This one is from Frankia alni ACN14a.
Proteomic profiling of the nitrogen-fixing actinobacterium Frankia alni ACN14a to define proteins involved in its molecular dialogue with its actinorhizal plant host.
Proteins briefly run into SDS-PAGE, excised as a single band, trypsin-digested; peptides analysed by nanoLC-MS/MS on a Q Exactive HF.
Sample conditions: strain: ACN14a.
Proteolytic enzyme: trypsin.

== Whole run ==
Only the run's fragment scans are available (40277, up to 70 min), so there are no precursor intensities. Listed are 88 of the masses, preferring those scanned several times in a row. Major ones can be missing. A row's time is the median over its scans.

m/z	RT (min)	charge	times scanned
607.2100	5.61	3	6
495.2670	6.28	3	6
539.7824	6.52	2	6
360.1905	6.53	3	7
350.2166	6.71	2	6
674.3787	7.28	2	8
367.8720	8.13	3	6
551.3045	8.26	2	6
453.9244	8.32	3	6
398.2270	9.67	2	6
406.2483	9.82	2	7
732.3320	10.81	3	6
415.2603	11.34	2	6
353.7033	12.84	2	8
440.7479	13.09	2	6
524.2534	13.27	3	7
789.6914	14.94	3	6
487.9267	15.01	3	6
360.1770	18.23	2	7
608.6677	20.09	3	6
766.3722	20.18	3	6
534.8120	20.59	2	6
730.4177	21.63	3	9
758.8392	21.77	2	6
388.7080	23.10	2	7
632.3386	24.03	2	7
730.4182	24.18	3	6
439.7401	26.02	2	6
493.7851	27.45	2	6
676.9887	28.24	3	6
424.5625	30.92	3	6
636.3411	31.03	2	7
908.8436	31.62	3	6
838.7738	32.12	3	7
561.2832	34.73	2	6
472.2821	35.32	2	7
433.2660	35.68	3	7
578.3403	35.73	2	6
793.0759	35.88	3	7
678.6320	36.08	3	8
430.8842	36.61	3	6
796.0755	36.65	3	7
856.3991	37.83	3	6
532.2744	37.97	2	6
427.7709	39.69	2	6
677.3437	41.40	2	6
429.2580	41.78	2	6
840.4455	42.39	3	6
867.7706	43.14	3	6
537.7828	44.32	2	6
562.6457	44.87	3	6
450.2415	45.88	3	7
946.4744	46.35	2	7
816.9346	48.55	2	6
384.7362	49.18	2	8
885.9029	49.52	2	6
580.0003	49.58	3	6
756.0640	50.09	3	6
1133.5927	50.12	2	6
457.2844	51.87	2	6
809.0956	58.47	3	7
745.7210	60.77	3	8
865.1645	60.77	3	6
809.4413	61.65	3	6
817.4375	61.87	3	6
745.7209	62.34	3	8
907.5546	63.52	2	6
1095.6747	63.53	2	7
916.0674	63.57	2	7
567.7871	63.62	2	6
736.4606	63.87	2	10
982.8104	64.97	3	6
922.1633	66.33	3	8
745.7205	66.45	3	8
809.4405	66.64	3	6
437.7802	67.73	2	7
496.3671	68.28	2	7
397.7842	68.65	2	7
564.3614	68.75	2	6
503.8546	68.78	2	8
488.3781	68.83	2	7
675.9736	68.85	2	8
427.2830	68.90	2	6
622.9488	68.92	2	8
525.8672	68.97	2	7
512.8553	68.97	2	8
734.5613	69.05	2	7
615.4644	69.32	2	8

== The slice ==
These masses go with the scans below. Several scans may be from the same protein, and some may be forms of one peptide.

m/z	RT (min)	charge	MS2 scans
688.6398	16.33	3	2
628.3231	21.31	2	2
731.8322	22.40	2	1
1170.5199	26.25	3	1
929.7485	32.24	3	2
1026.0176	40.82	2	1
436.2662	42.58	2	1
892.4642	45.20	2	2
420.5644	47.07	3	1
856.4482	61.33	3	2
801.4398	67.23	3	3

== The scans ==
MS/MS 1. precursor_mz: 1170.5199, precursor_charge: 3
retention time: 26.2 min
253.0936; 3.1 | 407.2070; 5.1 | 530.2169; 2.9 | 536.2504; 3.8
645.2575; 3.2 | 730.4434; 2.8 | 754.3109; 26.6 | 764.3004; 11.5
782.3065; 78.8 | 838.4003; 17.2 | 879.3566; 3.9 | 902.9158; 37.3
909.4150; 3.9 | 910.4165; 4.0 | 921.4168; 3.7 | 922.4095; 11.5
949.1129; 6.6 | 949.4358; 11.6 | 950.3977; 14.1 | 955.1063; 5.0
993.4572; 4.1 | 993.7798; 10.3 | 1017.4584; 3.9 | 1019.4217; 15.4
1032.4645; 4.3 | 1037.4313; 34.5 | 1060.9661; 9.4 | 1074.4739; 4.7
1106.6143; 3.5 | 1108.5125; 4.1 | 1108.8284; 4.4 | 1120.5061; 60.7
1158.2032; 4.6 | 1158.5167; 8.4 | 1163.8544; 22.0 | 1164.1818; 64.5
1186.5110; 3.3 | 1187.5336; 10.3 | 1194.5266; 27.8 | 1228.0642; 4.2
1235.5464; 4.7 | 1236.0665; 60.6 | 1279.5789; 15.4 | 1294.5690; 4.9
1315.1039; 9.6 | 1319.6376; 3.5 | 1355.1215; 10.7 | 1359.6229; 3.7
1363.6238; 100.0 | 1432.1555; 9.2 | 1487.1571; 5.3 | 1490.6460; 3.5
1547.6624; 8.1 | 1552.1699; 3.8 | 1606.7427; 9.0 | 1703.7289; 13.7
What each peak is:
407.2070: y3
536.2504: y4
921.4168: y9
1120.5061: y11
1235.5464: y12
838.4003: y16^2+
902.9158: y17^2+
1017.4584: y19^2+
1060.9661: y20^2+
1187.5336: y23^2+
1236.0665: y24^2+
1279.5789: y25^2+
1315.1039: y26^2+
1363.6238: y27^2+
1432.1555: y28^2+
530.2169: b6
782.3065: b8
879.3566: b9
950.3977: b10
1037.4313: b11
1703.7289: b18
1194.5266: b24^2+
1355.1215: y27-NH3^2+
764.3004: b8-H2O
1019.4217: b11-H2O
754.3109: a8
1163.8544: parent-H2O^3+
1164.1818: parent-NH3^3+
253.0936: internal-DH
ID: GGATQDDHPASPGPVSNDEGRQVDAQGAAGEEMTR at M+2
Match probability: 90%
Alternative assignments: none in contention
Source protein: Ribosome maturation factor RimP (rimP, Q0RDS1)

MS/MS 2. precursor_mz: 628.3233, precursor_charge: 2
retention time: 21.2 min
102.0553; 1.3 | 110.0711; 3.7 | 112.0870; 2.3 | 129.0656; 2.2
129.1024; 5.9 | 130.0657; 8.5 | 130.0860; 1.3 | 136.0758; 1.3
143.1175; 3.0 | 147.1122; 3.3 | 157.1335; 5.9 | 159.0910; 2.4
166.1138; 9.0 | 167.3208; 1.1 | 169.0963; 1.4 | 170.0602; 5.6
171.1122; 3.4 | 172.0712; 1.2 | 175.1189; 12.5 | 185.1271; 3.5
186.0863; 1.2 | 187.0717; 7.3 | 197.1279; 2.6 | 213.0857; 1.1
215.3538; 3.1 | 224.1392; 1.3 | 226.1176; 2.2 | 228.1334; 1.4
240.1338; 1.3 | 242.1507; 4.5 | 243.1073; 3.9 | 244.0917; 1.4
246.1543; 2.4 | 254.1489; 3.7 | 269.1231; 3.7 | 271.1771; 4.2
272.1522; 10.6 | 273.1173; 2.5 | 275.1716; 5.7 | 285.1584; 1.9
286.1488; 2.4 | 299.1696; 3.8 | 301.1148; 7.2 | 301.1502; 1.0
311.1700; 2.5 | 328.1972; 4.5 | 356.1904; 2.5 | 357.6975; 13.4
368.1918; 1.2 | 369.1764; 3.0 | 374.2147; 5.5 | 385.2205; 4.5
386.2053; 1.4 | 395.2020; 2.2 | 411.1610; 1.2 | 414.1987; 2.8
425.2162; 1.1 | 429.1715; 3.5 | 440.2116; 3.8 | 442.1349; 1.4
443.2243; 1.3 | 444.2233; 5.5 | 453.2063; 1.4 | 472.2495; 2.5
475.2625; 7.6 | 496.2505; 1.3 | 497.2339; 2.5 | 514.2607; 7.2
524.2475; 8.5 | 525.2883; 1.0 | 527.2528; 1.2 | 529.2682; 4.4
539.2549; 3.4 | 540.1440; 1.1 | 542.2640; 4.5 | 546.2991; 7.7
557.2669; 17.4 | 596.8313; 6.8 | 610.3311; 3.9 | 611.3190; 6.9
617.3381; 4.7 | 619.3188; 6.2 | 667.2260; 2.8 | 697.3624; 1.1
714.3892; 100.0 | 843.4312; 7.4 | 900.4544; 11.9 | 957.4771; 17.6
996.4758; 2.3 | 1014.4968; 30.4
What each peak is:
175.1189: y1
246.1543: y2
374.2147: y4
475.2625: y5
546.2991: y6
617.3381: y7
714.3892: y8
357.6975: y8^2+
843.4312: y9
900.4544: y10
957.4771: y11
1014.4968: y12
129.0656: b2
242.1507: b3
299.1696: b4
356.1904: b5
542.2640: b7
529.2682: y6-NH3
697.3624: y8-NH3
996.4758: y12-H2O
224.1392: b3-H2O
395.2020: b6-H2O
524.2475: b7-H2O
271.1771: a4
328.1972: a5
514.2607: a7
619.3188: parent-H2O^2+
143.1175: internal-GL-CO
169.0963: internal-PA
171.1122: internal-GL
172.0712: internal-GGG
187.0717: internal-GE
228.1334: internal-GLG
240.1338: internal-PAA
244.0917: internal-GGE
301.1148: internal-GGGE
301.1502: internal-AATG
369.1764: internal-EPAA
102.0553: E immonium
112.0870: R-NH3 immonium
ID: AGLGGGEPAATGAAR
Match probability: 99%
Alternative assignments: none in contention
Source protein: Negative regulator of sigma-B (Antagonist protein rsbS) (Partial match) (FRAAL1276, Q0RR84)

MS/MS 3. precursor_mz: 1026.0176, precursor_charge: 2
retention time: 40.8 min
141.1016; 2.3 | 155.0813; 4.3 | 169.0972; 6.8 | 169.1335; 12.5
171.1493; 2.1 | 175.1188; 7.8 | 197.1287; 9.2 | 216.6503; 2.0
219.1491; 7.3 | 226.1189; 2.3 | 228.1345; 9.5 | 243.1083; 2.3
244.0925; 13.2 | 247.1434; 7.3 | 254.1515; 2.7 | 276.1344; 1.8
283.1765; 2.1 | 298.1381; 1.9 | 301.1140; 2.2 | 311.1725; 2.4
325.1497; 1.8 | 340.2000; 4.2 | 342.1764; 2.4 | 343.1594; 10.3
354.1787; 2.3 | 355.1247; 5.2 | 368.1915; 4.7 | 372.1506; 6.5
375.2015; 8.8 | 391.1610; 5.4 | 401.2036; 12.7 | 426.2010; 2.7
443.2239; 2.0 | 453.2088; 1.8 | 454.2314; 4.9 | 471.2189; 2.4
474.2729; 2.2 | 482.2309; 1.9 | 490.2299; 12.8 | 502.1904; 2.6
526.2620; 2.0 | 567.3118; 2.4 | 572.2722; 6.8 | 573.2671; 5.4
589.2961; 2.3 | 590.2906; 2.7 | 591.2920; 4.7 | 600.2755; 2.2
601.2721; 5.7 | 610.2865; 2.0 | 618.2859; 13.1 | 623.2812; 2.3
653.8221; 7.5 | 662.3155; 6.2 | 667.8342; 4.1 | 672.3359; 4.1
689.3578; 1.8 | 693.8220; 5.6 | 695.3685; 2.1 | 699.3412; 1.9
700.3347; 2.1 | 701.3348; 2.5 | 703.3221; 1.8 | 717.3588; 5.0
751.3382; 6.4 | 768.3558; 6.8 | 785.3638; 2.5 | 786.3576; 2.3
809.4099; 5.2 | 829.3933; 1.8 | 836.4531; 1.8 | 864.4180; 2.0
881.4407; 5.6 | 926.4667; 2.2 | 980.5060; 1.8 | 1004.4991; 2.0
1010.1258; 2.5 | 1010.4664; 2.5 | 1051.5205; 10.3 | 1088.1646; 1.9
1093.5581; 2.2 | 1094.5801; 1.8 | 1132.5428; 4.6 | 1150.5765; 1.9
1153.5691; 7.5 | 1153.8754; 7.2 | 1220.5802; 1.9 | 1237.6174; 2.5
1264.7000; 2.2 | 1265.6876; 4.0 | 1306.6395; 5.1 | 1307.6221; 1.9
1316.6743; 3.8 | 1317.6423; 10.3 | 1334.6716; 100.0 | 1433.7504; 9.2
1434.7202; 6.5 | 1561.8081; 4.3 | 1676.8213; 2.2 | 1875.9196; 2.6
What each peak is:
454.2314: y4
567.3118: y5
695.3685: y6
809.4099: y7
1051.5205: y9
526.2620: y9^2+
1150.5765: y10
1237.6174: y11
1334.6716: y12
667.8342: y12^2+
1433.7504: y13
1561.8081: y15
1676.8213: y16
247.1434: b2
375.2015: b3
490.2299: b4
618.2859: b6
717.3588: b7
1220.5802: y11-NH3
1316.6743: y12-H2O
1317.6423: y12-NH3
600.2755: b6-H2O
601.2721: b6-NH3
699.3412: b7-H2O
700.3347: b7-NH3
219.1491: a2
590.2906: a6
689.3578: a7
169.1335: internal-VP-CO
197.1287: internal-VP
228.1345: internal-VQ
243.1083: internal-NQ
244.0925: internal-QD
301.1140: internal-QDG
342.1764: internal-VNQ
343.1594: internal-VQD
372.1506: internal-QDGA
ID: FVQDGAVPSVNQNQIGSYK
Match probability: 99%
Alternative assignments: none in contention
Source protein: Type I restriction-modification system, S subunit (FRAAL4993, Q0RFV6)

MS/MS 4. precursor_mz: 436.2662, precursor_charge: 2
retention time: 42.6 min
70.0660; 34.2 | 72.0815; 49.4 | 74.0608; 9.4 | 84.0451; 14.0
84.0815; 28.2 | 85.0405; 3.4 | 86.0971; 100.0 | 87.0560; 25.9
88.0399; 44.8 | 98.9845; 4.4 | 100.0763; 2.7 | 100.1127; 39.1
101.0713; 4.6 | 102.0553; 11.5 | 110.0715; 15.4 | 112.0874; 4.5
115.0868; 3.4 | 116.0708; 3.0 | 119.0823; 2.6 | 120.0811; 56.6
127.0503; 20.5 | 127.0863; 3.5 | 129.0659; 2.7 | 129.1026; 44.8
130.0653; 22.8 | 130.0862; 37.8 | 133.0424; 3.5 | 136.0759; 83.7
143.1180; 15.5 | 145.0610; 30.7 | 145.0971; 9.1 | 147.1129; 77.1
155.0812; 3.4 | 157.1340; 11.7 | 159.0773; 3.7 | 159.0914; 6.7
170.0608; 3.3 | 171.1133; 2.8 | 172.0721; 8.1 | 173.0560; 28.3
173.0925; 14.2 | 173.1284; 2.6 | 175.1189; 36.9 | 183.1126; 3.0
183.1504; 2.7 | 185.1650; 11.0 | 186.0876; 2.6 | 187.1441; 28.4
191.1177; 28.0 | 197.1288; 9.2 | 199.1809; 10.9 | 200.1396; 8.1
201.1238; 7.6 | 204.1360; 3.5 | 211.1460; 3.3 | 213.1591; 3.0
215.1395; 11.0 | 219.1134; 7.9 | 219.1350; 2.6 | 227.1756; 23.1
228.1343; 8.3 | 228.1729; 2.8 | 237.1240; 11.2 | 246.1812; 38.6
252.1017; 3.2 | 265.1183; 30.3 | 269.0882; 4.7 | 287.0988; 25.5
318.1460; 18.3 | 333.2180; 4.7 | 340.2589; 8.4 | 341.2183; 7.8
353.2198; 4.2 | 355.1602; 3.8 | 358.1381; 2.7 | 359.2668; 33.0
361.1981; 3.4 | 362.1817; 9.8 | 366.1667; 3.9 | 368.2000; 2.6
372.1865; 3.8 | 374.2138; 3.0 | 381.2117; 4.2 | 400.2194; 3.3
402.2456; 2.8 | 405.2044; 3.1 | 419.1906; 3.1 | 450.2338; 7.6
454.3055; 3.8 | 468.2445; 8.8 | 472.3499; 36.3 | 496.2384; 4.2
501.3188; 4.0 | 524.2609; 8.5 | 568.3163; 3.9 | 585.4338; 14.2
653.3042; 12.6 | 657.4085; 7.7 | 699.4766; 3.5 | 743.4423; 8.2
What each peak is:
147.1129: y1
246.1812: y2
359.2668: y3
472.3499: y4
585.4338: y5
699.4766: y6
173.0560: b2
287.0988: b3
129.1026: y1-H2O
130.0862: y1-NH3
228.1729: y2-H2O
269.0882: b3-H2O
496.2384: b5-NH3
88.0399: a1
145.0610: a2
340.2589: internal-ILL
341.2183: internal-NIL
454.3055: internal-NILL
72.0815: V immonium
84.0815: K-NH3 immonium
86.0971: L/I immonium
87.0560: N immonium
ID: DGNILLVK
Match probability: 99%
Alternative assignments: none in contention
Source protein: Type I restriction-modification system, S subunit (FRAAL4993, Q0RFV6)

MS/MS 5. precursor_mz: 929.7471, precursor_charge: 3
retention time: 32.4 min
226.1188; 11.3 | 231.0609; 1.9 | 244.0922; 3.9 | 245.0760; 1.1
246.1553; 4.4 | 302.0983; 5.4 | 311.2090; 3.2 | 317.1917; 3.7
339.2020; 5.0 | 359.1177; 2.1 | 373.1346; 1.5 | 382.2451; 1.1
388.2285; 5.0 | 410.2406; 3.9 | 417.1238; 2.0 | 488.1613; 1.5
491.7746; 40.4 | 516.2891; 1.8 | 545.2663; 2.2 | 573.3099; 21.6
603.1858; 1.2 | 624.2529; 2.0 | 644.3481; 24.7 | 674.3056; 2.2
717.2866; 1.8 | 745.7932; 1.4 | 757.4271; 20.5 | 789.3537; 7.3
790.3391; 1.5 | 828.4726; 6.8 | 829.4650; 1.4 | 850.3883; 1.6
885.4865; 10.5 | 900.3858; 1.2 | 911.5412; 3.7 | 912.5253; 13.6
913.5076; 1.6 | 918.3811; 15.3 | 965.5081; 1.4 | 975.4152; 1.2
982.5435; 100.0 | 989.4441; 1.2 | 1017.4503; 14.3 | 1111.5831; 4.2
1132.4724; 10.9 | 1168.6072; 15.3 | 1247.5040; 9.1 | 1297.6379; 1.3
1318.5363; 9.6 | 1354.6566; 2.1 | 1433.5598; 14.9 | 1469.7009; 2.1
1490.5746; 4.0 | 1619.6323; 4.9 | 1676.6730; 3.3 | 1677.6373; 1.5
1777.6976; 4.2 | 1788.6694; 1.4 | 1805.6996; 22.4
What each peak is:
246.1553: y2
317.1917: y3
388.2285: y4
516.2891: y5
573.3099: y6
644.3481: y7
757.4271: y8
828.4726: y9
885.4865: y10
982.5435: y11
491.7746: y11^2+
1111.5831: y12
1168.6072: y13
1297.6379: y14
1354.6566: y15
1469.7009: y16
545.2663: b5
674.3056: b6
918.3811: b8
1017.4503: b9
1132.4724: b10
1247.5040: b11
624.2529: b11^2+
1318.5363: b12
1433.5598: b13
717.2866: b13^2+
1490.5746: b14
745.7932: b14^2+
1619.6323: b15
1676.6730: b16
1805.6996: b17
965.5081: y11-NH3
1788.6694: b17-NH3
1777.6976: a17
226.1188: internal-PGA
231.0609: internal-DD
244.0922: internal-ADG
245.0760: internal-DE
302.0983: internal-DDA
339.2020: internal-PGAL
359.1177: internal-DADG
373.1346: internal-ADGE
410.2406: internal-PGALA
417.1238: internal-DDAD
ID: VSRSDEDEVDDADGEGEPGALAGQAAAR
Match probability: 99%
Alternative assignments: none in contention
Source protein: Negative regulator of sigma-B (Antagonist protein rsbS) (Partial match) (FRAAL1276, Q0RR84)

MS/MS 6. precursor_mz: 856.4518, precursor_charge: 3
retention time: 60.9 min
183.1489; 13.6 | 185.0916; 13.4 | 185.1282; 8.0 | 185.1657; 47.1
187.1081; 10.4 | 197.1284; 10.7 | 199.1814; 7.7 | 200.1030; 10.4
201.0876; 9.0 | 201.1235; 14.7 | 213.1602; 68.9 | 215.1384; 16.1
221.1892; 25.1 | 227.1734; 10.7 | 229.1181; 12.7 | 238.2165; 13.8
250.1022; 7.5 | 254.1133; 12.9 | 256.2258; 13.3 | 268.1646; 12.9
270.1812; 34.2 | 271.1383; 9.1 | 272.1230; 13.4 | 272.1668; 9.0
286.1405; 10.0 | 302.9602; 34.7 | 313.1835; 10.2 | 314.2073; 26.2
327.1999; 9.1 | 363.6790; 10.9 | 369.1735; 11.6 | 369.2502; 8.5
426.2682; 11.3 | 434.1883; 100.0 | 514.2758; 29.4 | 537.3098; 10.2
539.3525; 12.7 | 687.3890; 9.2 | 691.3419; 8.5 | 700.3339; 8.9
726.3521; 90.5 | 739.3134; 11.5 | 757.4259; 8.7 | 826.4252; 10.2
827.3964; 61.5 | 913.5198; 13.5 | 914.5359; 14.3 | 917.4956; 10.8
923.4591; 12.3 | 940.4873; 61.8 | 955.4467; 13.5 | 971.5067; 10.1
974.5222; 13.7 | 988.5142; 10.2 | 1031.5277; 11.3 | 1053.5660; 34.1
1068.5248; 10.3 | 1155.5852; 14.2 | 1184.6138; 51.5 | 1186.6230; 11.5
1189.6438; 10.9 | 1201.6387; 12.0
What each peak is: nothing assigned
ID: none found

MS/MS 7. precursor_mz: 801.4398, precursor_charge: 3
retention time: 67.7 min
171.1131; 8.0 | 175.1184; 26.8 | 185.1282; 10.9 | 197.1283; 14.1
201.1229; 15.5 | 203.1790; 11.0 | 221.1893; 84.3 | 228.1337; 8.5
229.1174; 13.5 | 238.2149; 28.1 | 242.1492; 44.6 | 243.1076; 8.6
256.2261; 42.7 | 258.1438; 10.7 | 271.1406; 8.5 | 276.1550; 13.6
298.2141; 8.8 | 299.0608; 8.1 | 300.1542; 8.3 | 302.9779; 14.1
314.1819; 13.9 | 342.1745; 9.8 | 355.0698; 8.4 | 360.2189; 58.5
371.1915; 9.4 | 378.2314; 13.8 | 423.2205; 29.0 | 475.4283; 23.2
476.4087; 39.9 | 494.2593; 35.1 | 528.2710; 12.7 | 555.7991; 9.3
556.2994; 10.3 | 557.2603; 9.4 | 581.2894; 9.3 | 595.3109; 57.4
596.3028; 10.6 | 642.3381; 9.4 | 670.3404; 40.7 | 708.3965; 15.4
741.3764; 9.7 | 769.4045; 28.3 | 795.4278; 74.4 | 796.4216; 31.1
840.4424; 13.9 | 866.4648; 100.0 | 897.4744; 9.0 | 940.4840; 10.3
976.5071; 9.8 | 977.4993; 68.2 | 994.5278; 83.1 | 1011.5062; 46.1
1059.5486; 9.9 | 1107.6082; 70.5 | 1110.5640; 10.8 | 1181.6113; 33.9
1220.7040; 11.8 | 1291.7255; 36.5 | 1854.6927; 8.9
What each peak is: nothing assigned
ID: no reliable match

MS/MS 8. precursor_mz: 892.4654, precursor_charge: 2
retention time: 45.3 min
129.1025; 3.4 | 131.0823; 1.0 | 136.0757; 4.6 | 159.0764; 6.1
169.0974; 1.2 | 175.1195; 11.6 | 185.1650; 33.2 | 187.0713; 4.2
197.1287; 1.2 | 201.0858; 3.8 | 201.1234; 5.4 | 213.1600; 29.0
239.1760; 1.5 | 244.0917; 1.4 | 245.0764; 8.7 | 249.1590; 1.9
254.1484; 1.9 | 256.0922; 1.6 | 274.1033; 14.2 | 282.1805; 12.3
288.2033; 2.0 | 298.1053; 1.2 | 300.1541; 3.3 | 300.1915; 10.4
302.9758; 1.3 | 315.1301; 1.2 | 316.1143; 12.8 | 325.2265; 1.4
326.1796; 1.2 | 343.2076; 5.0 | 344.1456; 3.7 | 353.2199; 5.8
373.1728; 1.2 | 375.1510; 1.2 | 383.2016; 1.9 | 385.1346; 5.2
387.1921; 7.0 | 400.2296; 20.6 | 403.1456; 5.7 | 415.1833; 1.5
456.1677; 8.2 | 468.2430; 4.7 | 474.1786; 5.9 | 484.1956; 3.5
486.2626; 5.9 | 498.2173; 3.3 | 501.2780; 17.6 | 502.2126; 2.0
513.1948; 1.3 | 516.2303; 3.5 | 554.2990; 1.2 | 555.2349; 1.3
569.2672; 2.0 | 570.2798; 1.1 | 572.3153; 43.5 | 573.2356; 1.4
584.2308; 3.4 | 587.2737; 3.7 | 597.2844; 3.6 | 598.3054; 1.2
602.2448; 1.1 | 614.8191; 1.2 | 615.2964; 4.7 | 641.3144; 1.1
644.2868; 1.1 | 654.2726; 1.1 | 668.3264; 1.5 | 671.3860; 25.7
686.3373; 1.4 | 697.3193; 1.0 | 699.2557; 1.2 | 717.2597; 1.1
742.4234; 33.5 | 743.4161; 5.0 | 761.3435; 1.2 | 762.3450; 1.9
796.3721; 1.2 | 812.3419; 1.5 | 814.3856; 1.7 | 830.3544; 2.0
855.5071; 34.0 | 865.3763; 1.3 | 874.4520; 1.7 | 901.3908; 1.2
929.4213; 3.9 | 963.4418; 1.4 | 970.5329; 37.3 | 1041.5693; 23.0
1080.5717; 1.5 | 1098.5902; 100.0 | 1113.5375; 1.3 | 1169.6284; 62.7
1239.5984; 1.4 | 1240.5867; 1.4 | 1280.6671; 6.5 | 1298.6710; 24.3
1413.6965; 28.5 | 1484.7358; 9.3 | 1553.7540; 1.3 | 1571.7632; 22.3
What each peak is:
175.1195: y1
343.2076: y3
400.2296: y4
501.2780: y5
572.3153: y6
671.3860: y7
742.4234: y8
855.5071: y9
970.5329: y10
1041.5693: y11
1098.5902: y12
1169.6284: y13
1298.6710: y14
1413.6965: y15
1484.7358: y16
1571.7632: y17
213.1600: b2
300.1915: b3
486.2626: b5
615.2964: b6
686.3373: b7
814.3856: b9
929.4213: b10
1113.5375: b12
326.1796: y3-NH3
383.2016: y4-NH3
554.2990: y6-H2O
1080.5717: y12-H2O
1280.6671: y14-H2O
1553.7540: y17-H2O
282.1805: b3-H2O
353.2199: b4-H2O
468.2430: b5-H2O
597.2844: b6-H2O
668.3264: b7-H2O
185.1650: a2
131.0823: internal-SA-CO
159.0764: internal-SA
169.0974: internal-PA
187.0713: internal-AD
201.0858: internal-EA
201.1234: internal-LS
244.0917: internal-GAD
245.0764: internal-DE
256.0922: internal-SAD-H2O
274.1033: internal-SAD
298.1053: internal-ADE-H2O
300.1541: internal-ADL
315.1301: internal-AGAD
316.1143: internal-ADE
403.1456: internal-SADE
ID: VLSADEAGADLAVATGPAR
Match probability: 99%
Alternative assignments: none in contention
Source protein: Ribosome maturation factor RimP (rimP, Q0RDS1)

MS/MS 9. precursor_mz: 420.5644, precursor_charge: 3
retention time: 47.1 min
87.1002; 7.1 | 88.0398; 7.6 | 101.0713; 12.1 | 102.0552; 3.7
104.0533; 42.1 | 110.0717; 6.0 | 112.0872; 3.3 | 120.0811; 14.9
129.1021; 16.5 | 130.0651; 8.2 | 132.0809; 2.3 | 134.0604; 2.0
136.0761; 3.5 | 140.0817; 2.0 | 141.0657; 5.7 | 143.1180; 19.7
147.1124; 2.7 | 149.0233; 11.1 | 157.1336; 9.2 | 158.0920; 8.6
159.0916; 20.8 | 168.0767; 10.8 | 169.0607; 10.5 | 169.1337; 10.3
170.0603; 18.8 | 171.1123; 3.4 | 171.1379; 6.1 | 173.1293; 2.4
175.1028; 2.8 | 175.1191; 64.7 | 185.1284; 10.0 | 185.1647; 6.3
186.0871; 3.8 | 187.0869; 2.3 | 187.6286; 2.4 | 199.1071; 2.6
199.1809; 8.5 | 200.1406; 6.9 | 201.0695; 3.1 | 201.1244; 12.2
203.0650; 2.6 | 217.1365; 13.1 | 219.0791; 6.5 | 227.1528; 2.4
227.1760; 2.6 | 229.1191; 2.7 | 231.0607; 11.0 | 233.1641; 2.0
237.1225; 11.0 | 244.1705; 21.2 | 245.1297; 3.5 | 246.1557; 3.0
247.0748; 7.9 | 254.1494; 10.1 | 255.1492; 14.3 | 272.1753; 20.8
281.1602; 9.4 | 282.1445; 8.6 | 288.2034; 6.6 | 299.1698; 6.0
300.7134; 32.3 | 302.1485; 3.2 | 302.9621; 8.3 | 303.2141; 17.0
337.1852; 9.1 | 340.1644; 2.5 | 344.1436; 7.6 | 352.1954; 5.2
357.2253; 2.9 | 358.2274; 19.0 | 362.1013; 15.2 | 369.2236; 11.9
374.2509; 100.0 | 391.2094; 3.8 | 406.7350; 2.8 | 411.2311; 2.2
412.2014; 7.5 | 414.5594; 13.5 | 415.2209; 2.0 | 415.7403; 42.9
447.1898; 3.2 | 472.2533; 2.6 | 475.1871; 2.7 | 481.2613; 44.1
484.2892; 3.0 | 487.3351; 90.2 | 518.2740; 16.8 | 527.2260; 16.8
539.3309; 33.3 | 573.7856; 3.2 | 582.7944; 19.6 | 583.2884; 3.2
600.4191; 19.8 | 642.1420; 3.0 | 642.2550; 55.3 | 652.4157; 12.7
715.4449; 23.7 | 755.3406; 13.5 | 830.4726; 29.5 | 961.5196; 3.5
What each peak is:
175.1191: y1
303.2141: y2
374.2509: y3
187.6286: y3^2+
487.3351: y4
244.1705: y4^2+
600.4191: y5
300.7134: y5^2+
715.4449: y6
358.2274: y6^2+
830.4726: y7
415.7403: y7^2+
961.5196: y8
481.2613: y8^2+
186.0871: b2
299.1698: b3
357.2253: y3-NH3
406.7350: y7-H2O^2+
472.2533: y8-H2O^2+
168.0767: b2-H2O
169.0607: b2-NH3
281.1602: b3-H2O
282.1445: b3-NH3
412.2014: b4-H2O
527.2260: b5-H2O
642.2550: b6-H2O
755.3406: b7-H2O
101.0713: a1
158.0920: a2
414.5594: parent-H2O^3+
143.1180: internal-GL-CO
157.1336: internal-LA-CO
171.1123: internal-GL
185.1284: internal-LA
199.1809: internal-LL-CO
200.1406: internal-AK
201.1244: internal-DL-CO
203.0650: internal-DD-CO
217.1365: internal-LM-CO
219.0791: internal-MD-CO
227.1760: internal-LL
229.1191: internal-DL
231.0607: internal-DD
245.1297: internal-LM
247.0748: internal-MD
344.1436: internal-DDL
362.1013: internal-MDD
475.1871: internal-LMDD
88.0398: D immonium
104.0533: M immonium
112.0872: R-NH3 immonium
ID: QGLMDDLLAKR
Match probability: 99%
Alternative assignments: none in contention
Source protein: Type I restriction-modification system, S subunit (FRAAL4993, Q0RFV6)

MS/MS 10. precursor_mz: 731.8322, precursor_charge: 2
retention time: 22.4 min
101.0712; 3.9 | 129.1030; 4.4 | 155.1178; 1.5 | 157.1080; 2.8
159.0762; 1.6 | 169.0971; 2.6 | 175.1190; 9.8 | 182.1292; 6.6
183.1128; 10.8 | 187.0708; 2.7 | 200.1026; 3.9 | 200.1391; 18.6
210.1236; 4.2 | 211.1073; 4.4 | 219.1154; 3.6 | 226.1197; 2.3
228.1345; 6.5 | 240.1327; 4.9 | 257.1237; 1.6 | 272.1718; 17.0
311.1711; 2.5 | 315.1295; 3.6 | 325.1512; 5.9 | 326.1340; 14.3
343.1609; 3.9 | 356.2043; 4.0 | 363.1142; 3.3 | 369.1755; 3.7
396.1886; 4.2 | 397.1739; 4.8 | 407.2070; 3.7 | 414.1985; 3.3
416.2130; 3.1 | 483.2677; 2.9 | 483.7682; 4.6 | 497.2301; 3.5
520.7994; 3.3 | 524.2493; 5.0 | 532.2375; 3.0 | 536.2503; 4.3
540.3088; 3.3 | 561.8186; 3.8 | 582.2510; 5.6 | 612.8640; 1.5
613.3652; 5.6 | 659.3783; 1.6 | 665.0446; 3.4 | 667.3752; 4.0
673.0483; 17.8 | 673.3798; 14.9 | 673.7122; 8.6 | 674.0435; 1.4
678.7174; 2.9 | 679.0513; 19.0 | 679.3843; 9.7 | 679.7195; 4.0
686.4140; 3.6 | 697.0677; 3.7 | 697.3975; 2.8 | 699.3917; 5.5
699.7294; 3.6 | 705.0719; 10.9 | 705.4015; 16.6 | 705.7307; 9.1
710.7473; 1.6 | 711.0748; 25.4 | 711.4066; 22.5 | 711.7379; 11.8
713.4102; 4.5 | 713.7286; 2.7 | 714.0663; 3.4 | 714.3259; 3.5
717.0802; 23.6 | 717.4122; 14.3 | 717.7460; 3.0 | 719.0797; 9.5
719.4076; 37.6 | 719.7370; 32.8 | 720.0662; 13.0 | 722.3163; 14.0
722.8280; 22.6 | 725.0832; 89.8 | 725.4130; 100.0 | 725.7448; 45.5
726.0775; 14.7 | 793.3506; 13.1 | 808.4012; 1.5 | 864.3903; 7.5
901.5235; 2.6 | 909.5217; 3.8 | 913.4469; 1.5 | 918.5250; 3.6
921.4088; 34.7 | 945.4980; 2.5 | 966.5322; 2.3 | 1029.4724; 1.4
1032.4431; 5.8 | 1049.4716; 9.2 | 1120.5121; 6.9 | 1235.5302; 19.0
What each peak is:
175.1190: y1
407.2070: y3
536.2503: y4
722.3163: y6
793.3506: y7
864.3903: y8
921.4088: y9
1049.4716: y10
1120.5121: y11
1235.5302: y12
228.1345: b2
343.1609: b3
414.1985: b4
157.1080: y1-H2O
1032.4431: y10-NH3
210.1236: b2-H2O
211.1073: b2-NH3
325.1512: b3-H2O
326.1340: b3-NH3
396.1886: b4-H2O
524.2493: b5-H2O
582.2510: b6-NH3
101.0712: a1
200.1391: a2
722.8280: parent-H2O^2+
200.1026: internal-GAA
257.1237: internal-AQG
315.1295: internal-DAQ
ID: QVDAQGAAGEEMTR
Match probability: 99%
Alternative assignments: none in contention
Source protein: Ribosome maturation factor RimP (rimP, Q0RDS1)

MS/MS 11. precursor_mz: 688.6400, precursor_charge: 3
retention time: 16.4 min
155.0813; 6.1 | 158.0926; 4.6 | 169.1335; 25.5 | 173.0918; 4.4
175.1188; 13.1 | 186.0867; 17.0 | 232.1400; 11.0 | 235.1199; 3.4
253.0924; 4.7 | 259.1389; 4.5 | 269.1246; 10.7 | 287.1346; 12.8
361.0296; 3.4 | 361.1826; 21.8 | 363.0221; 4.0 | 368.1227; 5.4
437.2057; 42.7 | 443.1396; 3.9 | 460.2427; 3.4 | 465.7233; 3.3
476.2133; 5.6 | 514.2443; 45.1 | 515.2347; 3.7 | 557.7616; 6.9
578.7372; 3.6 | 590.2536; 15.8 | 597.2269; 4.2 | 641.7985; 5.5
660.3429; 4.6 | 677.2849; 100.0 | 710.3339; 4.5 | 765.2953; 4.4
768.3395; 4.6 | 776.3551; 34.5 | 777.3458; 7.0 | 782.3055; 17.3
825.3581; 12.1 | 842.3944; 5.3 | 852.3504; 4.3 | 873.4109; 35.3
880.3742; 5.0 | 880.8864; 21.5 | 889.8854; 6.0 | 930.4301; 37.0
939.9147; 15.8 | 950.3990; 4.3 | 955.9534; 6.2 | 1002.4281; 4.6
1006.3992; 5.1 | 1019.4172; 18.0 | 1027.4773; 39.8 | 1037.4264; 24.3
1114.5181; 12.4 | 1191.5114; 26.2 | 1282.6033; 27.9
What each peak is:
175.1188: y1
232.1400: y2
361.1826: y3
476.2133: y4
590.2536: y5
677.2849: y6
776.3551: y7
873.4109: y8
437.2057: y8^2+
930.4301: y9
465.7233: y9^2+
1027.4773: y10
514.2443: y10^2+
1114.5181: y11
557.7616: y11^2+
1282.6033: y13
641.7985: y13^2+
710.3339: y14^2+
825.3581: y16^2+
939.9147: y18^2+
186.0867: b3
287.1346: b4
782.3055: b8
950.3990: b10
1037.4264: b11
1191.5114: b13
880.3742: y17-H2O^2+
880.8864: y17-NH3^2+
269.1246: b4-H2O
1019.4172: b11-H2O
158.0926: a3
259.1389: a4
155.0813: internal-PG
173.0918: internal-AT
235.1199: internal-HP
253.0924: internal-DH
368.1227: internal-DDH
ID: GGATQDDHPASPGPVSNDEGR
Match probability: 99%
Alternative assignments: none in contention
Source protein: Ribosome maturation factor RimP (rimP, Q0RDS1)

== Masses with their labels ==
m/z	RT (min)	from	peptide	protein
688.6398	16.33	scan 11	GGATQDDHPASPGPVSNDEGR	rimP
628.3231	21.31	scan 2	AGLGGGEPAATGAAR	Negative regulator of sigma-B (Antagonist protein rsbS) (Partial match) (Q0RR84)
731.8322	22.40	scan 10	QVDAQGAAGEEMTR	rimP
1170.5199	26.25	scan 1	GGATQDDHPASPGPVSNDEGRQVDAQGAAGEEMTR at M+2	rimP
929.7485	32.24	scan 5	VSRSDEDEVDDADGEGEPGALAGQAAAR	Negative regulator of sigma-B (Antagonist protein rsbS) (Partial match) (Q0RR84)
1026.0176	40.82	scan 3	FVQDGAVPSVNQNQIGSYK	Type I restriction-modification system, S subunit (Q0RFV6)
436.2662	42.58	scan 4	DGNILLVK	Type I restriction-modification system, S subunit (Q0RFV6)
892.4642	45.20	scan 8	VLSADEAGADLAVATGPAR	rimP
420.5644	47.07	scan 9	QGLMDDLLAKR	Type I restriction-modification system, S subunit (Q0RFV6)
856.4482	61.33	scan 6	unknown	-
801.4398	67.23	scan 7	unknown	-

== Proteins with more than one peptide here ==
- Scans 1, 8, 10 and 11: 4 peptides of Ribosome maturation factor RimP (rimP, Q0RDS1). These scans cover residues 79-97 and 163-197 of its 197 residues.
- Scans 2 and 5: 2 peptides of Negative regulator of sigma-B (Antagonist protein rsbS) (Partial match) (FRAAL1276, Q0RR84). These scans cover residues 105-147 of its 157 residues.
- Scans 3, 4 and 9: 3 peptides of Type I restriction-modification system, S subunit (FRAAL4993, Q0RFV6). These scans cover residues 155-173, 259-266 and 419-429 of its 443 residues.